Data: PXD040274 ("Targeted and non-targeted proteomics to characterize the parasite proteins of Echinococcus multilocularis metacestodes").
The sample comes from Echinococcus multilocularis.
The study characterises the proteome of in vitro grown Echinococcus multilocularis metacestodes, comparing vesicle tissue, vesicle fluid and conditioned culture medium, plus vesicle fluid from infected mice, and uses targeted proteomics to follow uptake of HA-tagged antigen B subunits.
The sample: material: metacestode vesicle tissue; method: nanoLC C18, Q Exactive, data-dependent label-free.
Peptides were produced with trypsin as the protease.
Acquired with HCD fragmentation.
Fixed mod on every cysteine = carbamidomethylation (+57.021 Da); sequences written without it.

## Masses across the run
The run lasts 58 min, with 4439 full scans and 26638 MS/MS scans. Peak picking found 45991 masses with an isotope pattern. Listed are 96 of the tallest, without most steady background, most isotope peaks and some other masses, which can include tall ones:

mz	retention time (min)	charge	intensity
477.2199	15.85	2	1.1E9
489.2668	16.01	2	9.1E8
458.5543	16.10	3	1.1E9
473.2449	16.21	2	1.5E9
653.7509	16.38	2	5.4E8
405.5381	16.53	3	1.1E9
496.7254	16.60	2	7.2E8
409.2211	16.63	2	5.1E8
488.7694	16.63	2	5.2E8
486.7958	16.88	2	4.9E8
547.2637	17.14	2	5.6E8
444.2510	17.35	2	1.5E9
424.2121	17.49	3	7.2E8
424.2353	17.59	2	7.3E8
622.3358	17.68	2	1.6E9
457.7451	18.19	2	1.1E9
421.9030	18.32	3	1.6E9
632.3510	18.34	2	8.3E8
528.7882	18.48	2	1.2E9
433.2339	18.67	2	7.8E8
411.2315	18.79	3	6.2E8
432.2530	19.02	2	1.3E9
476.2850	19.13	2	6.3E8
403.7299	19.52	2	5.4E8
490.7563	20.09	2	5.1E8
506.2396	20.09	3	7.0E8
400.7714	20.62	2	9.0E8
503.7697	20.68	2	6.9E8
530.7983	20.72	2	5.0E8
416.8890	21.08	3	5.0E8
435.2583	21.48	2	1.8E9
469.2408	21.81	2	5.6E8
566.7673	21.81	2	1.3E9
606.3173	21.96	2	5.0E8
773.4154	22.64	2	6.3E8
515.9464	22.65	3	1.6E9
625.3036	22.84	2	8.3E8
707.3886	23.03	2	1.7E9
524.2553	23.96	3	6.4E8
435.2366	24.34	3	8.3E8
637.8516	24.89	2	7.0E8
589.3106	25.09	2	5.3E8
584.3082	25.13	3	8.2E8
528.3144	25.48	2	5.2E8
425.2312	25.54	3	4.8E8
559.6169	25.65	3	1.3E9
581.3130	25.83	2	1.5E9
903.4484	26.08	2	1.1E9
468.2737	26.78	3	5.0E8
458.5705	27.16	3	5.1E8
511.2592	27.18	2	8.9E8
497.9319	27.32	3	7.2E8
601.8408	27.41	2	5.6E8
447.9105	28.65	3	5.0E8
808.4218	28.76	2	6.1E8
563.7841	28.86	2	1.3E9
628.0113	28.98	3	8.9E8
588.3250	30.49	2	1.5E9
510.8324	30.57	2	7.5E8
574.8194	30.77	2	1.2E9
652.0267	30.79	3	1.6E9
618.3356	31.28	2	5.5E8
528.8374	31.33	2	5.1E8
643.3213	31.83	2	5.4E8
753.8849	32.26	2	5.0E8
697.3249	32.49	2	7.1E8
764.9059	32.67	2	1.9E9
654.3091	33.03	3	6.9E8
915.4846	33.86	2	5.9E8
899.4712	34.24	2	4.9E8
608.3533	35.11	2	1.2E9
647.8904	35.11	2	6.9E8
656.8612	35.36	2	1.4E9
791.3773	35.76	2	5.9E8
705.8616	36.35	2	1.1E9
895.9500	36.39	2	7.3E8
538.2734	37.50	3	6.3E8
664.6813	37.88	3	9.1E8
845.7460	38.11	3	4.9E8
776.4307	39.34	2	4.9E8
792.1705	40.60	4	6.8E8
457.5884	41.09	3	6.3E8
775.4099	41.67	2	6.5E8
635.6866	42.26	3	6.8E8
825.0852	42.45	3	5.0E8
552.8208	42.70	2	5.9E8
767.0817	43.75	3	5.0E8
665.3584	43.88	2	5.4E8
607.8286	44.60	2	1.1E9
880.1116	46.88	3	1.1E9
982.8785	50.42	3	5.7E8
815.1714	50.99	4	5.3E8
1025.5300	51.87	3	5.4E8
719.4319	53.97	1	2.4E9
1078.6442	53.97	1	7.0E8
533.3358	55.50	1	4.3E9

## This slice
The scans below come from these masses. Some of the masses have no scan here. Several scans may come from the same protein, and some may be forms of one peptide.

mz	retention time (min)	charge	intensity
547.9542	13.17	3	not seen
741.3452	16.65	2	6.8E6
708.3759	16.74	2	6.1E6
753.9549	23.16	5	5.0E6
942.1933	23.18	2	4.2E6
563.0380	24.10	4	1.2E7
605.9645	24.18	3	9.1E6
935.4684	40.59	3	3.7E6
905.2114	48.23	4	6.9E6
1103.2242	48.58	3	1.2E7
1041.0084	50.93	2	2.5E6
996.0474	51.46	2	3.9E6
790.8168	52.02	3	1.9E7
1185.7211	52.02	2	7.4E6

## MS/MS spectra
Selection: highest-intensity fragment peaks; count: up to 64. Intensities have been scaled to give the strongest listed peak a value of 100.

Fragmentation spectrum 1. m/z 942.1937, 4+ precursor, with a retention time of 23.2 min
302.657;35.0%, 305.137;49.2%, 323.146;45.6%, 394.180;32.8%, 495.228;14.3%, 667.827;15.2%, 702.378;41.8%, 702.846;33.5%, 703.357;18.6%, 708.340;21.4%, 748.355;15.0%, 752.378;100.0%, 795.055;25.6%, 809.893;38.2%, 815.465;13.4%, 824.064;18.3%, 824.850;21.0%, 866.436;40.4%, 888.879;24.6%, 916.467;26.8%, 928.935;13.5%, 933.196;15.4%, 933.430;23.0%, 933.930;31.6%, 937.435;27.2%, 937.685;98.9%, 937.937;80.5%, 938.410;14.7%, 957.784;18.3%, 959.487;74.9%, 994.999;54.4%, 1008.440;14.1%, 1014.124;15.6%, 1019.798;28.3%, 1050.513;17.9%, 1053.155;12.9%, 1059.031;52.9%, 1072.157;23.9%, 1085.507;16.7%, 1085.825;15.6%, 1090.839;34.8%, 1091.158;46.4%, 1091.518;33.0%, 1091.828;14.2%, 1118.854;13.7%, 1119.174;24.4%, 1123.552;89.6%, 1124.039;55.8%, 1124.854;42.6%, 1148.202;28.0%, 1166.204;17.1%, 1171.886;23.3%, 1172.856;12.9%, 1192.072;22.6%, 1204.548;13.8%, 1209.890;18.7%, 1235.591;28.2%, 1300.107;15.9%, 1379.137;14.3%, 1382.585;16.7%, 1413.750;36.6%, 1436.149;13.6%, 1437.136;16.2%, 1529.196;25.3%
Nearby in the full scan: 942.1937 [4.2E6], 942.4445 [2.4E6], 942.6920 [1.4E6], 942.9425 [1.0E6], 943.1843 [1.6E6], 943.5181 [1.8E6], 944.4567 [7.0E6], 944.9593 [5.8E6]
ID: HNAATGGVGENGTESHEQASVLDVAGTSPSRPSSGSASR with an M+1 precursor 0.99
From: Dynein light intermediate chain (EmuJ_000071800, A0A087VXH1)
Ion assignments:
302.657;35.0% <?>, 305.137;49.2% <b7++>, 323.146;45.6% <b3>, 394.180;32.8% <b4>, 495.228;14.3% <b5>, 667.827;15.2% <?>, 702.378;41.8% <?>, 702.846;33.5% <y15++>, 703.357;18.6% <?>, 708.340;21.4% <b8>, 748.355;15.0% <y8>, 752.378;100.0% <y16++>, 795.055;25.6% <y24+++>, 809.893;38.2% <y17++>, 815.465;13.4% <?>, 824.064;18.3% <y25+++>, 824.850;21.0% <b17++>, 866.436;40.4% <y18++>, 888.879;24.6% <b18++>, 916.467;26.8% <?>, 928.935;13.5% <?>, 933.196;15.4% <?>, 933.430;23.0% <?>, 933.930;31.6% <?>, 937.435;27.2% <precursor-H2O++++>, 937.685;98.9% <precursor-NH3++++>, 937.937;80.5% <precursor-NH3++++ isotope>, 938.410;14.7% <?>, 957.784;18.3% <y29+++>, 959.487;74.9% <y20++>, 994.999;54.4% <y21++>, 1008.440;14.1% <b11>, 1014.124;15.6% <?>, 1019.798;28.3% <y31+++>, 1050.513;17.9% <y22-NH3++>, 1053.155;12.9% <?>, 1059.031;52.9% <y22++>, 1072.157;23.9% <?>, 1085.507;16.7% <?>, 1085.825;15.6% <?>, 1090.839;34.8% <y34+++>, 1091.158;46.4% <?>, 1091.518;33.0% <?>, 1091.828;14.2% <?>, 1118.854;13.7% <?>, 1119.174;24.4% <?>, 1123.552;89.6% <y23++>, 1124.039;55.8% <?>, 1124.854;42.6% <?>, 1148.202;28.0% <y36+++>, 1166.204;17.1% <?>, 1171.886;23.3% <y37+++>, 1172.856;12.9% <?>, 1192.072;22.6% <y24++>, 1204.548;13.8% <?>, 1209.890;18.7% <y38+++>, 1235.591;28.2% <y25++>, 1300.107;15.9% <y26++>, 1379.137;14.3% <y28++>, 1382.585;16.7% <b15>, 1413.750;36.6% <?>, 1436.149;13.6% <y29++>, 1437.136;16.2% <?>, 1529.196;25.3% <y31++>

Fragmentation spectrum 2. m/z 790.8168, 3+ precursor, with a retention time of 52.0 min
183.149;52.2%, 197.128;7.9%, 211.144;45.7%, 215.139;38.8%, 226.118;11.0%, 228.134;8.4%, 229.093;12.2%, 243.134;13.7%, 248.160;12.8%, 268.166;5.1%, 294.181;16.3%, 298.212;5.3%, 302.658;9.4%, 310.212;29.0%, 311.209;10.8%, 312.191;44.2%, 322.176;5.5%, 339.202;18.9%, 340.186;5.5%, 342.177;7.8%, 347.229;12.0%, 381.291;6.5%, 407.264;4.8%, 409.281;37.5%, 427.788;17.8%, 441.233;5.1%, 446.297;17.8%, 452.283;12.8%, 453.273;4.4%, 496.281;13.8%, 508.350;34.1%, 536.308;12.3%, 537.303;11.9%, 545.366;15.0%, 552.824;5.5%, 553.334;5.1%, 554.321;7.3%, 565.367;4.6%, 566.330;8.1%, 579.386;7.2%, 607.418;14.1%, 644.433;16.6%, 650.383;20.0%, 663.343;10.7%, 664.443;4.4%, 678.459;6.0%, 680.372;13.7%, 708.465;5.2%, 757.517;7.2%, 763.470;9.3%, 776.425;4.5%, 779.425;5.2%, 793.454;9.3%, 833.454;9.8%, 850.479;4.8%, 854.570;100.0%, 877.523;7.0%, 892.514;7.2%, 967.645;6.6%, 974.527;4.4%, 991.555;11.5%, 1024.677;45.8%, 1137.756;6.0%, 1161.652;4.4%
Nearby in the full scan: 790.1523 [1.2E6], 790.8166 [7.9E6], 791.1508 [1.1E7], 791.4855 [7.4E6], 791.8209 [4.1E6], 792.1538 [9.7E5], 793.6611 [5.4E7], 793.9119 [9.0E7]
ID: ELPITPGALINNLGIPLVVVVTK 0.99
From: Dynein light intermediate chain (EmuJ_000071800, A0A087VXH1)
Ion assignments:
183.149;52.2% <LP-CO internal>, 197.128;7.9% <?>, 211.144;45.7% <LP internal>, 215.139;38.8% <a2>, 226.118;11.0% <PGA internal>, 228.134;8.4% <IN internal>, 229.093;12.2% <NN internal>, 243.134;13.7% <b2>, 248.160;12.8% <y2>, 268.166;5.1% <GIP internal>, 294.181;16.3% <?>, 298.212;5.3% <ALI internal>, 302.658;9.4% <?>, 310.212;29.0% <PLV internal>, 311.209;10.8% <?>, 312.191;44.2% <a3>, 322.176;5.5% <b3-H2O>, 339.202;18.9% <PGAL internal>, 340.186;5.5% <b3>, 342.177;7.8% <INN internal>, 347.229;12.0% <y3>, 381.291;6.5% <?>, 407.264;4.8% <?>, 409.281;37.5% <PLVV internal>, 427.788;17.8% <y8++>, 441.233;5.1% <?>, 446.297;17.8% <y4>, 452.283;12.8% <?>, 453.273;4.4% <b4>, 496.281;13.8% <?>, 508.350;34.1% <PLVVV internal>, 536.308;12.3% <b5-H2O>, 537.303;11.9% <PITPGA internal>, 545.366;15.0% <y5>, 552.824;5.5% <?>, 553.334;5.1% <?>, 554.321;7.3% <b5>, 565.367;4.6% <?>, 566.330;8.1% <PGALIN internal>, 579.386;7.2% <?>, 607.418;14.1% <PLVVVV internal>, 644.433;16.6% <y6>, 650.383;20.0% <?>, 663.343;10.7% <?>, 664.443;4.4% <?>, 678.459;6.0% <?>, 680.372;13.7% <?>, 708.465;5.2% <?>, 757.517;7.2% <y7>, 763.470;9.3% <?>, 776.425;4.5% <?>, 779.425;5.2% <b8>, 793.454;9.3% <?>, 833.454;9.8% <?>, 850.479;4.8% <?>, 854.570;100.0% <y8>, 877.523;7.0% <?>, 892.514;7.2% <b9>, 967.645;6.6% <y9>, 974.527;4.4% <?>, 991.555;11.5% <?>, 1024.677;45.8% <y10>, 1137.756;6.0% <y11>, 1161.652;4.4% <?>

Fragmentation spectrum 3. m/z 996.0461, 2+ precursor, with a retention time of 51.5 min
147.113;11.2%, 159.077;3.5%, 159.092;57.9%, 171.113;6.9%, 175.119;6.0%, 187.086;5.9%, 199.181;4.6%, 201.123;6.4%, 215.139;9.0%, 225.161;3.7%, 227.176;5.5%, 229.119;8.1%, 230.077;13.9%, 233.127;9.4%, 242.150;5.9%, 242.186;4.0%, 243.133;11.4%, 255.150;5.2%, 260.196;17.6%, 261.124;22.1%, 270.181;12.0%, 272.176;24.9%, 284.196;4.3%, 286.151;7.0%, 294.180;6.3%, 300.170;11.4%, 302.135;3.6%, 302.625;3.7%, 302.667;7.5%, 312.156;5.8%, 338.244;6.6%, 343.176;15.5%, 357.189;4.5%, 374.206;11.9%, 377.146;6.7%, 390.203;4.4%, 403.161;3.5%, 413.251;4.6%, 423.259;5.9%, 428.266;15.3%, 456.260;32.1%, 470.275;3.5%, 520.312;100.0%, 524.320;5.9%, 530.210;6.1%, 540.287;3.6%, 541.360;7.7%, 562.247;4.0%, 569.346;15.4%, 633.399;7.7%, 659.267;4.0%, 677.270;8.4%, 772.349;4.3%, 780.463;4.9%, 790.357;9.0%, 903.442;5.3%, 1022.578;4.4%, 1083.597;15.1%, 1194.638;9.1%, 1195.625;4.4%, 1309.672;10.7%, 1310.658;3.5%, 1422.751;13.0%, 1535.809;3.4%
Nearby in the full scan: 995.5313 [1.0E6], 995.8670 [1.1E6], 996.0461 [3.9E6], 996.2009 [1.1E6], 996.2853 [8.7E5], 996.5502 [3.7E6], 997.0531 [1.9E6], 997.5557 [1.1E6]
ID: LGVWILDGDLEFIPYLK 0.99
From: Dynein light intermediate chain (EmuJ_000071800, A0A087VXH1)
Ion assignments:
147.113;11.2% <y1>, 159.077;3.5% <?>, 159.092;57.9% <immonium W>, 171.113;6.9% <b2>, 175.119;6.0% <?>, 187.086;5.9% <?>, 199.181;4.6% <IL-CO internal>, 201.123;6.4% <LD-CO internal>, 215.139;9.0% <LE-CO internal>, 225.161;3.7% <?>, 227.176;5.5% <IL internal>, 229.119;8.1% <LD internal>, 230.077;13.9% <?>, 233.127;9.4% <PY-CO internal>, 242.150;5.9% <?>, 242.186;4.0% <a3>, 243.133;11.4% <LE internal>, 255.150;5.2% <?>, 260.196;17.6% <y2>, 261.124;22.1% <PY internal>, 270.181;12.0% <b3>, 272.176;24.9% <WI-CO internal>, 284.196;4.3% <?>, 286.151;7.0% <?>, 294.180;6.3% <?>, 300.170;11.4% <WI internal>, 302.135;3.6% <?>, 302.625;3.7% <?>, 302.667;7.5% <?>, 312.156;5.8% <?>, 338.244;6.6% <?>, 343.176;15.5% <GVW internal>, 357.189;4.5% <?>, 374.206;11.9% <IPY internal>, 377.146;6.7% <?>, 390.203;4.4% <LEF internal>, 403.161;3.5% <?>, 413.251;4.6% <WIL internal>, 423.259;5.9% <y3>, 428.266;15.3% <a4>, 456.260;32.1% <b4>, 470.275;3.5% <?>, 520.312;100.0% <y4>, 524.320;5.9% <?>, 530.210;6.1% <?>, 540.287;3.6% <?>, 541.360;7.7% <?>, 562.247;4.0% <?>, 569.346;15.4% <b5>, 633.399;7.7% <y5>, 659.267;4.0% <?>, 677.270;8.4% <?>, 772.349;4.3% <?>, 780.463;4.9% <y6>, 790.357;9.0% <?>, 903.442;5.3% <?>, 1022.578;4.4% <?>, 1083.597;15.1% <?>, 1194.638;9.1% <y10>, 1195.625;4.4% <?>, 1309.672;10.7% <y11>, 1310.658;3.5% <?>, 1422.751;13.0% <y12>, 1535.809;3.4% <?>

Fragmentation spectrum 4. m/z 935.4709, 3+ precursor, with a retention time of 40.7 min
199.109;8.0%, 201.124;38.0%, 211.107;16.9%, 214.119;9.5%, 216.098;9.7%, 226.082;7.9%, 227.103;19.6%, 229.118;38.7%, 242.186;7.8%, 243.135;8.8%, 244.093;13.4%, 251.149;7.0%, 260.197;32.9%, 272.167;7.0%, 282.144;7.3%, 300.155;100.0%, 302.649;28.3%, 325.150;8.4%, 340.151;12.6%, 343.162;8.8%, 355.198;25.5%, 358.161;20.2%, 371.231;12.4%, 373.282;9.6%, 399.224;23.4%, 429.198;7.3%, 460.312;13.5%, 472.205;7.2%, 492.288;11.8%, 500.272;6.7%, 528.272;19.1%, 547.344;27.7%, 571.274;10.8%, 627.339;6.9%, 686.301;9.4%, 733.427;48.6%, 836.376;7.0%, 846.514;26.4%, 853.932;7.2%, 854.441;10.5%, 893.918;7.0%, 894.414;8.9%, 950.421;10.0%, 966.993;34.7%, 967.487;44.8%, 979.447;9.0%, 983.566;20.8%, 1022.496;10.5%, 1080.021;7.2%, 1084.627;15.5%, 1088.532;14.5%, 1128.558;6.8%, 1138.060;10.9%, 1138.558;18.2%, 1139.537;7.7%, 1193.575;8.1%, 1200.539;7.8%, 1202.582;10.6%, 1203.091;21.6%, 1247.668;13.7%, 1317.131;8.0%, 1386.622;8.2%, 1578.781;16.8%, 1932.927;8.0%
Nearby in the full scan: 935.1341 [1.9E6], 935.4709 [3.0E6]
ID: GIEVEVNEPEKSEDYTHLWSSILK with an M+2 precursor 0.98
From: Dynein light intermediate chain (EmuJ_000071800, A0A087VXH1)
Ion assignments:
199.109;8.0% <EP-CO internal>, 201.124;38.0% <SI internal>, 211.107;16.9% <EV-H2O internal>, 214.119;9.5% <VN internal>, 216.098;9.7% <NE-CO internal>, 226.082;7.9% <NE-H2O internal>, 227.103;19.6% <EP internal>, 229.118;38.7% <EV internal>, 242.186;7.8% <y2-H2O>, 243.135;8.8% <IE internal>, 244.093;13.4% <NE internal>, 251.149;7.0% <HL internal>, 260.197;32.9% <y2>, 272.167;7.0% <?>, 282.144;7.3% <b3-H2O>, 300.155;100.0% <b3>, 302.649;28.3% <?>, 325.150;8.4% <EVN-H2O internal>, 340.151;12.6% <EVE-H2O internal>, 343.162;8.8% <EVN internal>, 355.198;25.5% <PEK internal>, 358.161;20.2% <EVE internal>, 371.231;12.4% <a4>, 373.282;9.6% <y3>, 399.224;23.4% <b4>, 429.198;7.3% <?>, 460.312;13.5% <y4>, 472.205;7.2% <EVNE internal>, 492.288;11.8% <y8++>, 500.272;6.7% <a5>, 528.272;19.1% <b5>, 547.344;27.7% <y5>, 571.274;10.8% <PEKSE internal>, 627.339;6.9% <b6>, 686.301;9.4% <PEKSED internal>, 733.427;48.6% <y6>, 836.376;7.0% <?>, 846.514;26.4% <y7>, 853.932;7.2% <y14++>, 854.441;10.5% <y14++ isotope>, 893.918;7.0% <?>, 894.414;8.9% <?>, 950.421;10.0% <?>, 966.993;34.7% <y16++>, 967.487;44.8% <b9>, 979.447;9.0% <?>, 983.566;20.8% <y8>, 1022.496;10.5% <y17-H2O++>, 1080.021;7.2% <y18-NH3++>, 1084.627;15.5% <y9>, 1088.532;14.5% <y18++>, 1128.558;6.8% <?>, 1138.060;10.9% <y19++>, 1138.558;18.2% <y19++ isotope>, 1139.537;7.7% <?>, 1193.575;8.1% <y20-H2O++>, 1200.539;7.8% <?>, 1202.582;10.6% <y20++>, 1203.091;21.6% <y20++ isotope>, 1247.668;13.7% <y10>, 1317.131;8.0% <?>, 1386.622;8.2% <?>, 1578.781;16.8% <y13>, 1932.927;8.0% <?>

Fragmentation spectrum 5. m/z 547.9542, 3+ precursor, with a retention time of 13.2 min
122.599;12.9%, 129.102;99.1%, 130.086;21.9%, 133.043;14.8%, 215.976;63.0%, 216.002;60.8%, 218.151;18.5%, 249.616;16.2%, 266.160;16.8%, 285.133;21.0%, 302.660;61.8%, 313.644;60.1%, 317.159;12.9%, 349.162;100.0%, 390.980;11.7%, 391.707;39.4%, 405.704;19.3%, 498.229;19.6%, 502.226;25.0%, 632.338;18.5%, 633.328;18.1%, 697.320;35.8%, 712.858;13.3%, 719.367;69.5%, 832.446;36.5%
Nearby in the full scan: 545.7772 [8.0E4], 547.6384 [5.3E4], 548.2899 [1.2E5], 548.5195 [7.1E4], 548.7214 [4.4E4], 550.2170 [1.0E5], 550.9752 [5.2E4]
ID: KVAFEGSLHQATEPK 0.30
From: DNA polymerase eta (EmuJ_001106600, A0A068YMB0), if the peptide is right
Ion assignments:
122.599;12.9% <?>, 129.102;99.1% <y1-H2O>, 130.086;21.9% <y1-NH3>, 133.043;14.8% <?>, 215.976;63.0% <?>, 216.002;60.8% <?>, 218.151;18.5% <?>, 249.616;16.2% <?>, 266.160;16.8% <?>, 285.133;21.0% <?>, 302.660;61.8% <?>, 313.644;60.1% <?>, 317.159;12.9% <?>, 349.162;100.0% <?>, 390.980;11.7% <?>, 391.707;39.4% <?>, 405.704;19.3% <y7++>, 498.229;19.6% <?>, 502.226;25.0% <?>, 632.338;18.5% <b6>, 633.328;18.1% <?>, 697.320;35.8% <?>, 712.858;13.3% <?>, 719.367;69.5% <b7>, 832.446;36.5% <b8>

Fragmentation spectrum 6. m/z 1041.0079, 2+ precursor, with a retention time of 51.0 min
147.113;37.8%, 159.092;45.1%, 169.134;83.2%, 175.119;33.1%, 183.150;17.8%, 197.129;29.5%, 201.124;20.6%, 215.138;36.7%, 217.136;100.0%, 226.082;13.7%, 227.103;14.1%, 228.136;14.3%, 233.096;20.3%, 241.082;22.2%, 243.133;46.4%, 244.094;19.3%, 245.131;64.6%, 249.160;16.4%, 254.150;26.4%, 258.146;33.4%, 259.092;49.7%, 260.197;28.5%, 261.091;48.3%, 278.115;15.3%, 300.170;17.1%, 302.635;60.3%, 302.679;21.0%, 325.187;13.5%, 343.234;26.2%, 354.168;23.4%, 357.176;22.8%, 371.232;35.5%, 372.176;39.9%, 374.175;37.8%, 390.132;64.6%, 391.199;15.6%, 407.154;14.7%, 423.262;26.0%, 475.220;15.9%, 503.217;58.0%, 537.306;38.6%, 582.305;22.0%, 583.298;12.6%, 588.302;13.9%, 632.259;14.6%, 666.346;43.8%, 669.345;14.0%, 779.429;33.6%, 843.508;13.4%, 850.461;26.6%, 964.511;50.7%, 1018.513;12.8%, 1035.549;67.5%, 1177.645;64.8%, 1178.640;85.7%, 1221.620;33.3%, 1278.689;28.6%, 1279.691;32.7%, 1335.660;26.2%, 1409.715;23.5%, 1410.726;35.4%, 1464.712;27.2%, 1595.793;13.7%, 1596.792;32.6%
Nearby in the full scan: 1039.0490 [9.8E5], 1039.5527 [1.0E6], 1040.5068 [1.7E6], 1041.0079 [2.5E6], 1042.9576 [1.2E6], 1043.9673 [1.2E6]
ID: IMEELENWANALENYIK with an M+1 precursor 0.99
From: Dynein light intermediate chain (EmuJ_000071800, A0A087VXH1)
Ion assignments:
147.113;37.8% <y1>, 159.092;45.1% <immonium W>, 169.134;83.2% <?>, 175.119;33.1% <?>, 183.150;17.8% <?>, 197.129;29.5% <?>, 201.124;20.6% <?>, 215.138;36.7% <?>, 217.136;100.0% <a2>, 226.082;13.7% <?>, 227.103;14.1% <?>, 228.136;14.3% <?>, 233.096;20.3% <?>, 241.082;22.2% <?>, 243.133;46.4% <?>, 244.094;19.3% <?>, 245.131;64.6% <b2>, 249.160;16.4% <?>, 254.150;26.4% <?>, 258.146;33.4% <?>, 259.092;49.7% <?>, 260.197;28.5% <y2>, 261.091;48.3% <?>, 278.115;15.3% <?>, 300.170;17.1% <?>, 302.635;60.3% <?>, 302.679;21.0% <?>, 325.187;13.5% <?>, 343.234;26.2% <?>, 354.168;23.4% <EEL-H2O internal>, 357.176;22.8% <LEN internal>, 371.232;35.5% <?>, 372.176;39.9% <EEL internal>, 374.175;37.8% <b3>, 390.132;64.6% <MEE internal>, 391.199;15.6% <NYI internal>, 407.154;14.7% <ENY internal>, 423.262;26.0% <y3>, 475.220;15.9% <a4>, 503.217;58.0% <b4>, 537.306;38.6% <y4>, 582.305;22.0% <?>, 583.298;12.6% <?>, 588.302;13.9% <?>, 632.259;14.6% <?>, 666.346;43.8% <y5>, 669.345;14.0% <?>, 779.429;33.6% <y6>, 843.508;13.4% <?>, 850.461;26.6% <y7>, 964.511;50.7% <y8>, 1018.513;12.8% <y9-NH3>, 1035.549;67.5% <y9>, 1177.645;64.8% <?>, 1178.640;85.7% <?>, 1221.620;33.3% <y10>, 1278.689;28.6% <?>, 1279.691;32.7% <?>, 1335.660;26.2% <y11>, 1409.715;23.5% <?>, 1410.726;35.4% <?>, 1464.712;27.2% <y12>, 1595.793;13.7% <?>, 1596.792;32.6% <?>

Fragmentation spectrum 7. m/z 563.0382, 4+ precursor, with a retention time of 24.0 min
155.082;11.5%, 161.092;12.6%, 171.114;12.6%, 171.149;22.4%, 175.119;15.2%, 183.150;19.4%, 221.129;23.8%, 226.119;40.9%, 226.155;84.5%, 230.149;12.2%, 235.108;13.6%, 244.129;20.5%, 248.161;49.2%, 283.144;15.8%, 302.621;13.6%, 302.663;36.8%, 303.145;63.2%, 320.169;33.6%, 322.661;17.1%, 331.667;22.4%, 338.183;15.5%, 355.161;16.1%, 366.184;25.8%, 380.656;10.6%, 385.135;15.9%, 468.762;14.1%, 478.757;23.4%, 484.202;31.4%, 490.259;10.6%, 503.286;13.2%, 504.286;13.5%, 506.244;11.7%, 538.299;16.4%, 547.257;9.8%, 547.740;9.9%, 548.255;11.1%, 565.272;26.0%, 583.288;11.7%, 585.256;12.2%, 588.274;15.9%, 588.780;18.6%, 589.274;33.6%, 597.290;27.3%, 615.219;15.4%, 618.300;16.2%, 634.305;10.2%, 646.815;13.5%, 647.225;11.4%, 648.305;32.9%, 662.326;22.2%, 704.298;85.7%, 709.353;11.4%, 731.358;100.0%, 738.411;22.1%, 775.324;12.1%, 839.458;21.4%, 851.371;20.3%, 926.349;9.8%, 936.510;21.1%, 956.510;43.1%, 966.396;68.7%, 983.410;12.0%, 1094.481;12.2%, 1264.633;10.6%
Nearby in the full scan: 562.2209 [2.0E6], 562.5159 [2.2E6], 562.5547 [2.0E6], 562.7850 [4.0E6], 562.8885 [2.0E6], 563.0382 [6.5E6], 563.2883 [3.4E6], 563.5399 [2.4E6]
ID: YRPGDDFDKVVPKPQEETK with an M+1 precursor 0.99
From: Dynein light intermediate chain (EmuJ_000071800, A0A087VXH1)
Ion assignments:
155.082;11.5% <PG internal>, 161.092;12.6% <?>, 171.114;12.6% <?>, 171.149;22.4% <?>, 175.119;15.2% <?>, 183.150;19.4% <?>, 221.129;23.8% <?>, 226.119;40.9% <PQ internal>, 226.155;84.5% <PK internal>, 230.149;12.2% <y2-H2O>, 235.108;13.6% <?>, 244.129;20.5% <DK internal>, 248.161;49.2% <y2>, 283.144;15.8% <?>, 302.621;13.6% <?>, 302.663;36.8% <?>, 303.145;63.2% <b2-NH3>, 320.169;33.6% <b2>, 322.661;17.1% <?>, 331.667;22.4% <?>, 338.183;15.5% <?>, 355.161;16.1% <PQE internal>, 366.184;25.8% <y6++>, 380.656;10.6% <?>, 385.135;15.9% <PGDD internal>, 468.762;14.1% <?>, 478.757;23.4% <y8++>, 484.202;31.4% <PQEE internal>, 490.259;10.6% <?>, 503.286;13.2% <?>, 504.286;13.5% <?>, 506.244;11.7% <y4>, 538.299;16.4% <?>, 547.257;9.8% <?>, 547.740;9.9% <b9++>, 548.255;11.1% <?>, 565.272;26.0% <?>, 583.288;11.7% <?>, 585.256;12.2% <PQEET internal>, 588.274;15.9% <b10-H2O++>, 588.780;18.6% <b10-NH3++>, 589.274;33.6% <b5>, 597.290;27.3% <b10++>, 615.219;15.4% <?>, 618.300;16.2% <?>, 634.305;10.2% <y5>, 646.815;13.5% <b11++>, 647.225;11.4% <?>, 648.305;32.9% <?>, 662.326;22.2% <?>, 704.298;85.7% <b6>, 709.353;11.4% <PKPQEE internal>, 731.358;100.0% <y6>, 738.411;22.1% <?>, 775.324;12.1% <?>, 839.458;21.4% <?>, 851.371;20.3% <b7>, 926.349;9.8% <?>, 936.510;21.1% <?>, 956.510;43.1% <y8>, 966.396;68.7% <b8>, 983.410;12.0% <?>, 1094.481;12.2% <b9>, 1264.633;10.6% <?>

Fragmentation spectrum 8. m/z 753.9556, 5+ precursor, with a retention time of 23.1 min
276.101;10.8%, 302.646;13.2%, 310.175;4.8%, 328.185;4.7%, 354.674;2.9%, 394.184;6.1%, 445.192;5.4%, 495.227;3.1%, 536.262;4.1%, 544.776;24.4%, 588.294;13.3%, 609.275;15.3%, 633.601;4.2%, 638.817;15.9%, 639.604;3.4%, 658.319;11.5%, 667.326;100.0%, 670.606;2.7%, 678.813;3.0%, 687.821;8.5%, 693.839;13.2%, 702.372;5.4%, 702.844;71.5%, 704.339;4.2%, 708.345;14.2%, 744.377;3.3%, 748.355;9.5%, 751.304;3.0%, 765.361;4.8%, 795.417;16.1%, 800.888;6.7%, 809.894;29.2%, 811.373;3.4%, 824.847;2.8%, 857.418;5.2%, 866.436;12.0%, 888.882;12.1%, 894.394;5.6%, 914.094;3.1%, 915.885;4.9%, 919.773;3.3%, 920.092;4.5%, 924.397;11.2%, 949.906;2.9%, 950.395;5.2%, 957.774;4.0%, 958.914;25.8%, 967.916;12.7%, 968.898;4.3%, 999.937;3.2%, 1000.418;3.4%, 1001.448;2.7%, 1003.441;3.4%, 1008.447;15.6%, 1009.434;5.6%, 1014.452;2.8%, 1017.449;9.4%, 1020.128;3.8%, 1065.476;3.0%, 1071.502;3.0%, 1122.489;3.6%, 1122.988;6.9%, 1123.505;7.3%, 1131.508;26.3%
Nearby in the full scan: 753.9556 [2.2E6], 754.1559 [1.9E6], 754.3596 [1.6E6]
ID: HNAATGGVGENGTESHEQASVLDVAGTSPSRPSSGSASR with an M+1 precursor 0.99
From: Dynein light intermediate chain (EmuJ_000071800, A0A087VXH1)
Ion assignments:
276.101;10.8% <?>, 302.646;13.2% <?>, 310.175;4.8% <?>, 328.185;4.7% <VLD internal>, 354.674;2.9% <b8++>, 394.184;6.1% <b4>, 445.192;5.4% <?>, 495.227;3.1% <b5>, 536.262;4.1% <y11-NH3++>, 544.776;24.4% <y11++>, 588.294;13.3% <y12++>, 609.275;15.3% <b7>, 633.601;4.2% <?>, 638.817;15.9% <y13++>, 639.604;3.4% <?>, 658.319;11.5% <y14-H2O++>, 667.326;100.0% <y14++>, 670.606;2.7% <?>, 678.813;3.0% <?>, 687.821;8.5% <?>, 693.839;13.2% <y15-H2O++>, 702.372;5.4% <?>, 702.844;71.5% <y15++>, 704.339;4.2% <?>, 708.345;14.2% <b8>, 744.377;3.3% <?>, 748.355;9.5% <y8>, 751.304;3.0% <?>, 765.361;4.8% <b9>, 795.417;16.1% <?>, 800.888;6.7% <y17-H2O++>, 809.894;29.2% <y17++>, 811.373;3.4% <b25+++>, 824.847;2.8% <b17++>, 857.418;5.2% <y18-H2O++>, 866.436;12.0% <y18++>, 888.882;12.1% <b18++>, 894.394;5.6% <b10>, 914.094;3.1% <?>, 915.885;4.9% <b19-NH3++>, 919.773;3.3% <y28+++>, 920.092;4.5% <?>, 924.397;11.2% <b19++>, 949.906;2.9% <?>, 950.395;5.2% <?>, 957.774;4.0% <y29+++>, 958.914;25.8% <b20-H2O++>, 967.916;12.7% <b20++>, 968.898;4.3% <?>, 999.937;3.2% <?>, 1000.418;3.4% <?>, 1001.448;2.7% <?>, 1003.441;3.4% <?>, 1008.447;15.6% <b11>, 1009.434;5.6% <?>, 1014.452;2.8% <?>, 1017.449;9.4% <b21++>, 1020.128;3.8% <?>, 1065.476;3.0% <b12>, 1071.502;3.0% <y11-NH3>, 1122.489;3.6% <b23-H2O++>, 1122.988;6.9% <b23-NH3++>, 1123.505;7.3% <?>, 1131.508;26.3% <b23++>

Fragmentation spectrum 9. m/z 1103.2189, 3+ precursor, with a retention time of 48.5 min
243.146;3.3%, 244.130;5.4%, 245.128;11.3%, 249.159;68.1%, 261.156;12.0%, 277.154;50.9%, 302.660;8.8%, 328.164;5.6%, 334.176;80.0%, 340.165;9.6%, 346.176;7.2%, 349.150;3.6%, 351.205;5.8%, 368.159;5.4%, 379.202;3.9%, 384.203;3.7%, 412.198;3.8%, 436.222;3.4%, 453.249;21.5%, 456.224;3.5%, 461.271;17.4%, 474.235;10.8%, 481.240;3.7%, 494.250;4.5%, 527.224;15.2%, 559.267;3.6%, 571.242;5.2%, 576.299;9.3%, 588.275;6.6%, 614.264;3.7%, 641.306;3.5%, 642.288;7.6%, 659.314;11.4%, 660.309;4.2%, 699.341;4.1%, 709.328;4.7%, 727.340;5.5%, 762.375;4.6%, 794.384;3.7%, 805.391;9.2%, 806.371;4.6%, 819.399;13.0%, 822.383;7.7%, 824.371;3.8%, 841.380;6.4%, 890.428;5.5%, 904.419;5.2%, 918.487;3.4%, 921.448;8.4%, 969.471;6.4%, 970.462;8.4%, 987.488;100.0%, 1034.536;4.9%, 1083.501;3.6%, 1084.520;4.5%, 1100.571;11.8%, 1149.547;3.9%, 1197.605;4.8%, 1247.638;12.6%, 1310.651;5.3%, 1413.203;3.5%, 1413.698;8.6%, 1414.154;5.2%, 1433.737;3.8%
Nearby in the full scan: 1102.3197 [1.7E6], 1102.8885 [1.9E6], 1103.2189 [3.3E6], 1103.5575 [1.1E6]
ID: IYGFPFTQN(+0.98)AYVIDKDSVFIPAGWDSLNK with an M+1 precursor 0.70; IYGFPFTQ(+0.98)NAYVIDKDSVFIPAGWDSLNK with an M+1 precursor 0.15
From: Dynein light intermediate chain (EmuJ_000071800, A0A087VXH1)
Ion assignments under the best match:
243.146;3.3% <y2-H2O>, 244.130;5.4% <y2-NH3>, 245.128;11.3% <FP internal>, 249.159;68.1% <a2>, 261.156;12.0% <y2>, 277.154;50.9% <b2>, 302.660;8.8% <?>, 328.164;5.6% <PFT-H2O internal>, 334.176;80.0% <b3>, 340.165;9.6% <?>, 346.176;7.2% <PFT internal>, 349.150;3.6% <?>, 351.205;5.8% <?>, 368.159;5.4% <YGF internal>, 379.202;3.9% <?>, 384.203;3.7% <?>, 412.198;3.8% <PAGW internal>, 436.222;3.4% <?>, 453.249;21.5% <a4>, 456.224;3.5% <?>, 461.271;17.4% <y4>, 474.235;10.8% <PFTQ internal>, 481.240;3.7% <b4>, 494.250;4.5% <y9++>, 527.224;15.2% <PAGWD internal>, 559.267;3.6% <y5-NH3>, 571.242;5.2% <?>, 576.299;9.3% <y5>, 588.275;6.6% <?>, 614.264;3.7% <?>, 641.306;3.5% <?>, 642.288;7.6% <?>, 659.314;11.4% <?>, 660.309;4.2% <?>, 699.341;4.1% <?>, 709.328;4.7% <?>, 727.340;5.5% <?>, 762.375;4.6% <y6>, 794.384;3.7% <?>, 805.391;9.2% <?>, 806.371;4.6% <?>, 819.399;13.0% <y7>, 822.383;7.7% <?>, 824.371;3.8% <?>, 841.380;6.4% <?>, 890.428;5.5% <y8>, 904.419;5.2% <?>, 918.487;3.4% <?>, 921.448;8.4% <?>, 969.471;6.4% <y9-H2O>, 970.462;8.4% <y9-NH3>, 987.488;100.0% <y9>, 1034.536;4.9% <?>, 1083.501;3.6% <?>, 1084.520;4.5% <?>, 1100.571;11.8% <y10>, 1149.547;3.9% <?>, 1197.605;4.8% <?>, 1247.638;12.6% <y11>, 1310.651;5.3% <?>, 1413.203;3.5% <?>, 1413.698;8.6% <y25++>, 1414.154;5.2% <?>, 1433.737;3.8% <y13>

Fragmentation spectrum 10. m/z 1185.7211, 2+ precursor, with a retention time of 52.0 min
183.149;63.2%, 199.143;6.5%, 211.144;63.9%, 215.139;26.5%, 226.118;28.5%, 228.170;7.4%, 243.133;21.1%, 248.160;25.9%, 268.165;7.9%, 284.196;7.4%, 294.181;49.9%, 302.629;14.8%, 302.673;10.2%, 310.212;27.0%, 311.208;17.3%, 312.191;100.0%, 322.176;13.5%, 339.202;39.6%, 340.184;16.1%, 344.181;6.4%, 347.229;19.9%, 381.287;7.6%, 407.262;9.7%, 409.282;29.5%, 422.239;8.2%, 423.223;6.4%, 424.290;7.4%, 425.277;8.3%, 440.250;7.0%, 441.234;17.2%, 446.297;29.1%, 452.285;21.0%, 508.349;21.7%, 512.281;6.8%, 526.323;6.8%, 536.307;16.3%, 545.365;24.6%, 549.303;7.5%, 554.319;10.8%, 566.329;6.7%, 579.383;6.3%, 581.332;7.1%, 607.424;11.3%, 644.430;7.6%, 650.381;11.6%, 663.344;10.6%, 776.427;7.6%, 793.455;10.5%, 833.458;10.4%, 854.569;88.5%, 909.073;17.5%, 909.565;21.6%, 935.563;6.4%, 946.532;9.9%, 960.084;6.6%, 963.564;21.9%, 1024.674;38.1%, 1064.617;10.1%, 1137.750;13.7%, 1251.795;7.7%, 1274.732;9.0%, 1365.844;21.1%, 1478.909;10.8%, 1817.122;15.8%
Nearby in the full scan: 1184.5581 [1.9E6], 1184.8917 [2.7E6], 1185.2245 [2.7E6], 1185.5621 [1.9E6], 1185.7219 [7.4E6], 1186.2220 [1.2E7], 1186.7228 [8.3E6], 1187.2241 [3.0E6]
Same neutral mass as scan 2, in a different charge state and at about the same time. The peaks in common include scan 2's y2, y3, y4, y5, y6, y8, y10 and y11.
ID: ELPITPGALINNLGIPLVVVVTK 0.95
From: Dynein light intermediate chain (EmuJ_000071800, A0A087VXH1)
Ion assignments:
183.149;63.2% <LP-CO internal>, 199.143;6.5% <VV internal>, 211.144;63.9% <LP internal>, 215.139;26.5% <a2>, 226.118;28.5% <PGA internal>, 228.170;7.4% <?>, 243.133;21.1% <b2>, 248.160;25.9% <y2>, 268.165;7.9% <GIP internal>, 284.196;7.4% <LGI internal>, 294.181;49.9% <?>, 302.629;14.8% <?>, 302.673;10.2% <?>, 310.212;27.0% <PLV internal>, 311.208;17.3% <?>, 312.191;100.0% <a3>, 322.176;13.5% <b3-H2O>, 339.202;39.6% <PGAL internal>, 340.184;16.1% <b3>, 344.181;6.4% <?>, 347.229;19.9% <y3>, 381.287;7.6% <?>, 407.262;9.7% <?>, 409.282;29.5% <PLVV internal>, 422.239;8.2% <?>, 423.223;6.4% <?>, 424.290;7.4% <?>, 425.277;8.3% <LPIT internal>, 440.250;7.0% <?>, 441.234;17.2% <?>, 446.297;29.1% <y4>, 452.285;21.0% <PGALI internal>, 508.349;21.7% <PLVVV internal>, 512.281;6.8% <?>, 526.323;6.8% <a5>, 536.307;16.3% <b5-H2O>, 545.365;24.6% <y5>, 549.303;7.5% <?>, 554.319;10.8% <b5>, 566.329;6.7% <PGALIN internal>, 579.383;6.3% <?>, 581.332;7.1% <?>, 607.424;11.3% <?>, 644.430;7.6% <y6>, 650.381;11.6% <?>, 663.344;10.6% <?>, 776.427;7.6% <?>, 793.455;10.5% <?>, 833.458;10.4% <?>, 854.569;88.5% <y8>, 909.073;17.5% <y18++>, 909.565;21.6% <?>, 935.563;6.4% <?>, 946.532;9.9% <?>, 960.084;6.6% <?>, 963.564;21.9% <?>, 1024.674;38.1% <y10>, 1064.617;10.1% <?>, 1137.750;13.7% <y11>, 1251.795;7.7% <y12>, 1274.732;9.0% <?>, 1365.844;21.1% <y13>, 1478.909;10.8% <y14>, 1817.122;15.8% <y18>

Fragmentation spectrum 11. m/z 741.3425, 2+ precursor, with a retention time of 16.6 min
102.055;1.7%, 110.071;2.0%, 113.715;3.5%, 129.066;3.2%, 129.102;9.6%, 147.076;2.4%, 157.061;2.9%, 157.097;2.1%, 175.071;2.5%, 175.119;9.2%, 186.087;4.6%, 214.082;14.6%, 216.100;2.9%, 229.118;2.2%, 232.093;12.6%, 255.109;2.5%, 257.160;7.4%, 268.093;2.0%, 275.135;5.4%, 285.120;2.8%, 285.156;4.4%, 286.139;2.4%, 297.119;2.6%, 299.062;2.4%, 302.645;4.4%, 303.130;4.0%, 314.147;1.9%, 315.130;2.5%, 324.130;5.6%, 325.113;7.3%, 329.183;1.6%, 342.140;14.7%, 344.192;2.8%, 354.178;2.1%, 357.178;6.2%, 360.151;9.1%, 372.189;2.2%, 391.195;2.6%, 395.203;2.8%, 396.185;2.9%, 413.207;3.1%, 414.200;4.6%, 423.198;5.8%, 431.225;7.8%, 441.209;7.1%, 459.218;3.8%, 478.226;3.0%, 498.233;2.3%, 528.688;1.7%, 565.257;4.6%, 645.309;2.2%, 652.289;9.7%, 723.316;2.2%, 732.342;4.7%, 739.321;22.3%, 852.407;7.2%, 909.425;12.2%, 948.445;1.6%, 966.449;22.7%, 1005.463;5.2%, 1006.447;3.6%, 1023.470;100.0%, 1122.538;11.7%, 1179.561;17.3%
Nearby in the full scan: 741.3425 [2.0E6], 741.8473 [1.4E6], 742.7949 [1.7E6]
ID: SSGAGVGGGLSSSSSER 0.99
From: Dynein light intermediate chain (EmuJ_000071800, A0A087VXH1)
Ion assignments:
102.055;1.7% <immonium E>, 110.071;2.0% <?>, 113.715;3.5% <?>, 129.066;3.2% <GA internal>, 129.102;9.6% <GV-CO internal>, 147.076;2.4% <a2>, 157.061;2.9% <b2-H2O>, 157.097;2.1% <GV internal>, 175.071;2.5% <b2>, 175.119;9.2% <y1>, 186.087;4.6% <GAG internal>, 214.082;14.6% <b3-H2O>, 216.100;2.9% <SGA internal>, 229.118;2.2% <?>, 232.093;12.6% <b3>, 255.109;2.5% <?>, 257.160;7.4% <?>, 268.093;2.0% <?>, 275.135;5.4% <a4>, 285.120;2.8% <b4-H2O>, 285.156;4.4% <GAGV internal>, 286.139;2.4% <?>, 297.119;2.6% <?>, 299.062;2.4% <?>, 302.645;4.4% <?>, 303.130;4.0% <b4>, 314.147;1.9% <?>, 315.130;2.5% <?>, 324.130;5.6% <?>, 325.113;7.3% <?>, 329.183;1.6% <?>, 342.140;14.7% <b5-H2O>, 344.192;2.8% <?>, 354.178;2.1% <?>, 357.178;6.2% <?>, 360.151;9.1% <b5>, 372.189;2.2% <?>, 391.195;2.6% <y3>, 395.203;2.8% <?>, 396.185;2.9% <?>, 413.207;3.1% <?>, 414.200;4.6% <?>, 423.198;5.8% <?>, 431.225;7.8% <a6>, 441.209;7.1% <b6-H2O>, 459.218;3.8% <b6>, 478.226;3.0% <y4>, 498.233;2.3% <b7-H2O>, 528.688;1.7% <?>, 565.257;4.6% <y5>, 645.309;2.2% <y15-H2O++>, 652.289;9.7% <y6>, 723.316;2.2% <?>, 732.342;4.7% <precursor-H2O++>, 739.321;22.3% <y7>, 852.407;7.2% <y8>, 909.425;12.2% <y9>, 948.445;1.6% <y10-H2O>, 966.449;22.7% <y10>, 1005.463;5.2% <y11-H2O>, 1006.447;3.6% <y11-NH3>, 1023.470;100.0% <y11>, 1122.538;11.7% <y12>, 1179.561;17.3% <y13>

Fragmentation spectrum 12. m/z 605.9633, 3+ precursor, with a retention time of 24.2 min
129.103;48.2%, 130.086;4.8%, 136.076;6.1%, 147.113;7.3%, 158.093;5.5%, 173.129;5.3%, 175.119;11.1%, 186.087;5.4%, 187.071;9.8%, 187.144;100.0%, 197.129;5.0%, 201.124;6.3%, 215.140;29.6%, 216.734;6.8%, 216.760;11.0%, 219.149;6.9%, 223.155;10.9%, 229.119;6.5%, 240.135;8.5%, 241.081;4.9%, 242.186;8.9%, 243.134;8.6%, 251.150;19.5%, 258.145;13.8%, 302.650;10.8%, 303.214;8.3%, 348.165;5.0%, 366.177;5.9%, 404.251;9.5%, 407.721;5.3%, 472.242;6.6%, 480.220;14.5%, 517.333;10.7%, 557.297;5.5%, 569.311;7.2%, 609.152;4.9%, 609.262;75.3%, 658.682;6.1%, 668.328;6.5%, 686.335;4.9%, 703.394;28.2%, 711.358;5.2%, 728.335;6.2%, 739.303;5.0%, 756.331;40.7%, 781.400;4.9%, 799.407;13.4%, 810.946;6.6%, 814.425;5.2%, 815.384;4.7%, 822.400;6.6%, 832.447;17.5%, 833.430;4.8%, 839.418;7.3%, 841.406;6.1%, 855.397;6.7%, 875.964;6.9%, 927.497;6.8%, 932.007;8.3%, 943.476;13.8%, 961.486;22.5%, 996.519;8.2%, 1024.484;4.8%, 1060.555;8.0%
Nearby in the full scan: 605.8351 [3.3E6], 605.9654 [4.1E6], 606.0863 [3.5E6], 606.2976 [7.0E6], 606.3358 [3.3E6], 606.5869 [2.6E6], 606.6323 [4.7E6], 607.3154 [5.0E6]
ID: HLDNEFVEEGELKEK 0.99
From: PQ loop repeat containing protein 2 (EmuJ_000192600, A0A087W0Q5)
Ion assignments:
129.103;48.2% <y1-H2O>, 130.086;4.8% <y1-NH3>, 136.076;6.1% <?>, 147.113;7.3% <y1>, 158.093;5.5% <?>, 173.129;5.3% <?>, 175.119;11.1% <?>, 186.087;5.4% <?>, 187.071;9.8% <EG internal>, 187.144;100.0% <?>, 197.129;5.0% <?>, 201.124;6.3% <LD-CO internal>, 215.140;29.6% <EL-CO internal>, 216.734;6.8% <?>, 216.760;11.0% <?>, 219.149;6.9% <?>, 223.155;10.9% <a2>, 229.119;6.5% <LD internal>, 240.135;8.5% <?>, 241.081;4.9% <?>, 242.186;8.9% <LK internal>, 243.134;8.6% <EL internal>, 251.150;19.5% <b2>, 258.145;13.8% <y2-H2O>, 302.650;10.8% <?>, 303.214;8.3% <?>, 348.165;5.0% <b3-H2O>, 366.177;5.9% <b3>, 404.251;9.5% <y3>, 407.721;5.3% <y7-H2O++>, 472.242;6.6% <y8-H2O++>, 480.220;14.5% <b4>, 517.333;10.7% <y4>, 557.297;5.5% <?>, 569.311;7.2% <?>, 609.152;4.9% <?>, 609.262;75.3% <b5>, 658.682;6.1% <?>, 668.328;6.5% <?>, 686.335;4.9% <?>, 703.394;28.2% <y6>, 711.358;5.2% <?>, 728.335;6.2% <a6>, 739.303;5.0% <b6-NH3>, 756.331;40.7% <b6>, 781.400;4.9% <?>, 799.407;13.4% <?>, 810.946;6.6% <?>, 814.425;5.2% <y7-H2O>, 815.384;4.7% <?>, 822.400;6.6% <?>, 832.447;17.5% <y7>, 833.430;4.8% <?>, 839.418;7.3% <?>, 841.406;6.1% <?>, 855.397;6.7% <b7>, 875.964;6.9% <?>, 927.497;6.8% <?>, 932.007;8.3% <?>, 943.476;13.8% <y8-H2O>, 961.486;22.5% <y8>, 996.519;8.2% <?>, 1024.484;4.8% <?>, 1060.555;8.0% <y9>

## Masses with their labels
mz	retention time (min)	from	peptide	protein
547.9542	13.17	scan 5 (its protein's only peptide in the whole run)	KVAFEGSLHQATEPK (only a guess)	DNA polymerase eta (A0A068YMB0), if the peptide is right (rests on one peptide)
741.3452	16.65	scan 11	SSGAGVGGGLSSSSSER	Dynein light intermediate chain (A0A087VXH1)
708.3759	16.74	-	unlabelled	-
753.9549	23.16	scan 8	HNAATGGVGENGTESHEQASVLDVAGTSPSRPSSGSASR with an M+1 precursor	Dynein light intermediate chain (A0A087VXH1)
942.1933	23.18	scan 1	HNAATGGVGENGTESHEQASVLDVAGTSPSRPSSGSASR with an M+1 precursor	Dynein light intermediate chain (A0A087VXH1)
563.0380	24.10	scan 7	YRPGDDFDKVVPKPQEETK with an M+1 precursor	Dynein light intermediate chain (A0A087VXH1)
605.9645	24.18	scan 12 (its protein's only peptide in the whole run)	HLDNEFVEEGELKEK	PQ loop repeat containing protein 2 (A0A087W0Q5) (rests on one peptide)
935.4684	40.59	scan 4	GIEVEVNEPEKSEDYTHLWSSILK with an M+2 precursor	Dynein light intermediate chain (A0A087VXH1)
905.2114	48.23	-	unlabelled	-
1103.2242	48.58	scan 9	IYGFPFTQN(+0.98)AYVIDKDSVFIPAGWDSLNK with an M+1 precursor (uncertain)	Dynein light intermediate chain (A0A087VXH1)
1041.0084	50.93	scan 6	IMEELENWANALENYIK with an M+1 precursor	Dynein light intermediate chain (A0A087VXH1)
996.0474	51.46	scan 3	LGVWILDGDLEFIPYLK	Dynein light intermediate chain (A0A087VXH1)
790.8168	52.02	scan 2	ELPITPGALINNLGIPLVVVVTK	Dynein light intermediate chain (A0A087VXH1)
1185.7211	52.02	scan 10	ELPITPGALINNLGIPLVVVVTK	Dynein light intermediate chain (A0A087VXH1)

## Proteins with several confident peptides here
- Scans 1, 2, 3, 4, 6, 7, 8, 9, 10 and 11: 8 peptides of Dynein light intermediate chain (EmuJ_000071800, A0A087VXH1). These scans cover residues 2-25, 88-104, 129-145, 278-300, 358-386, 397-415, 442-480 and 483-499 of its 580 residues.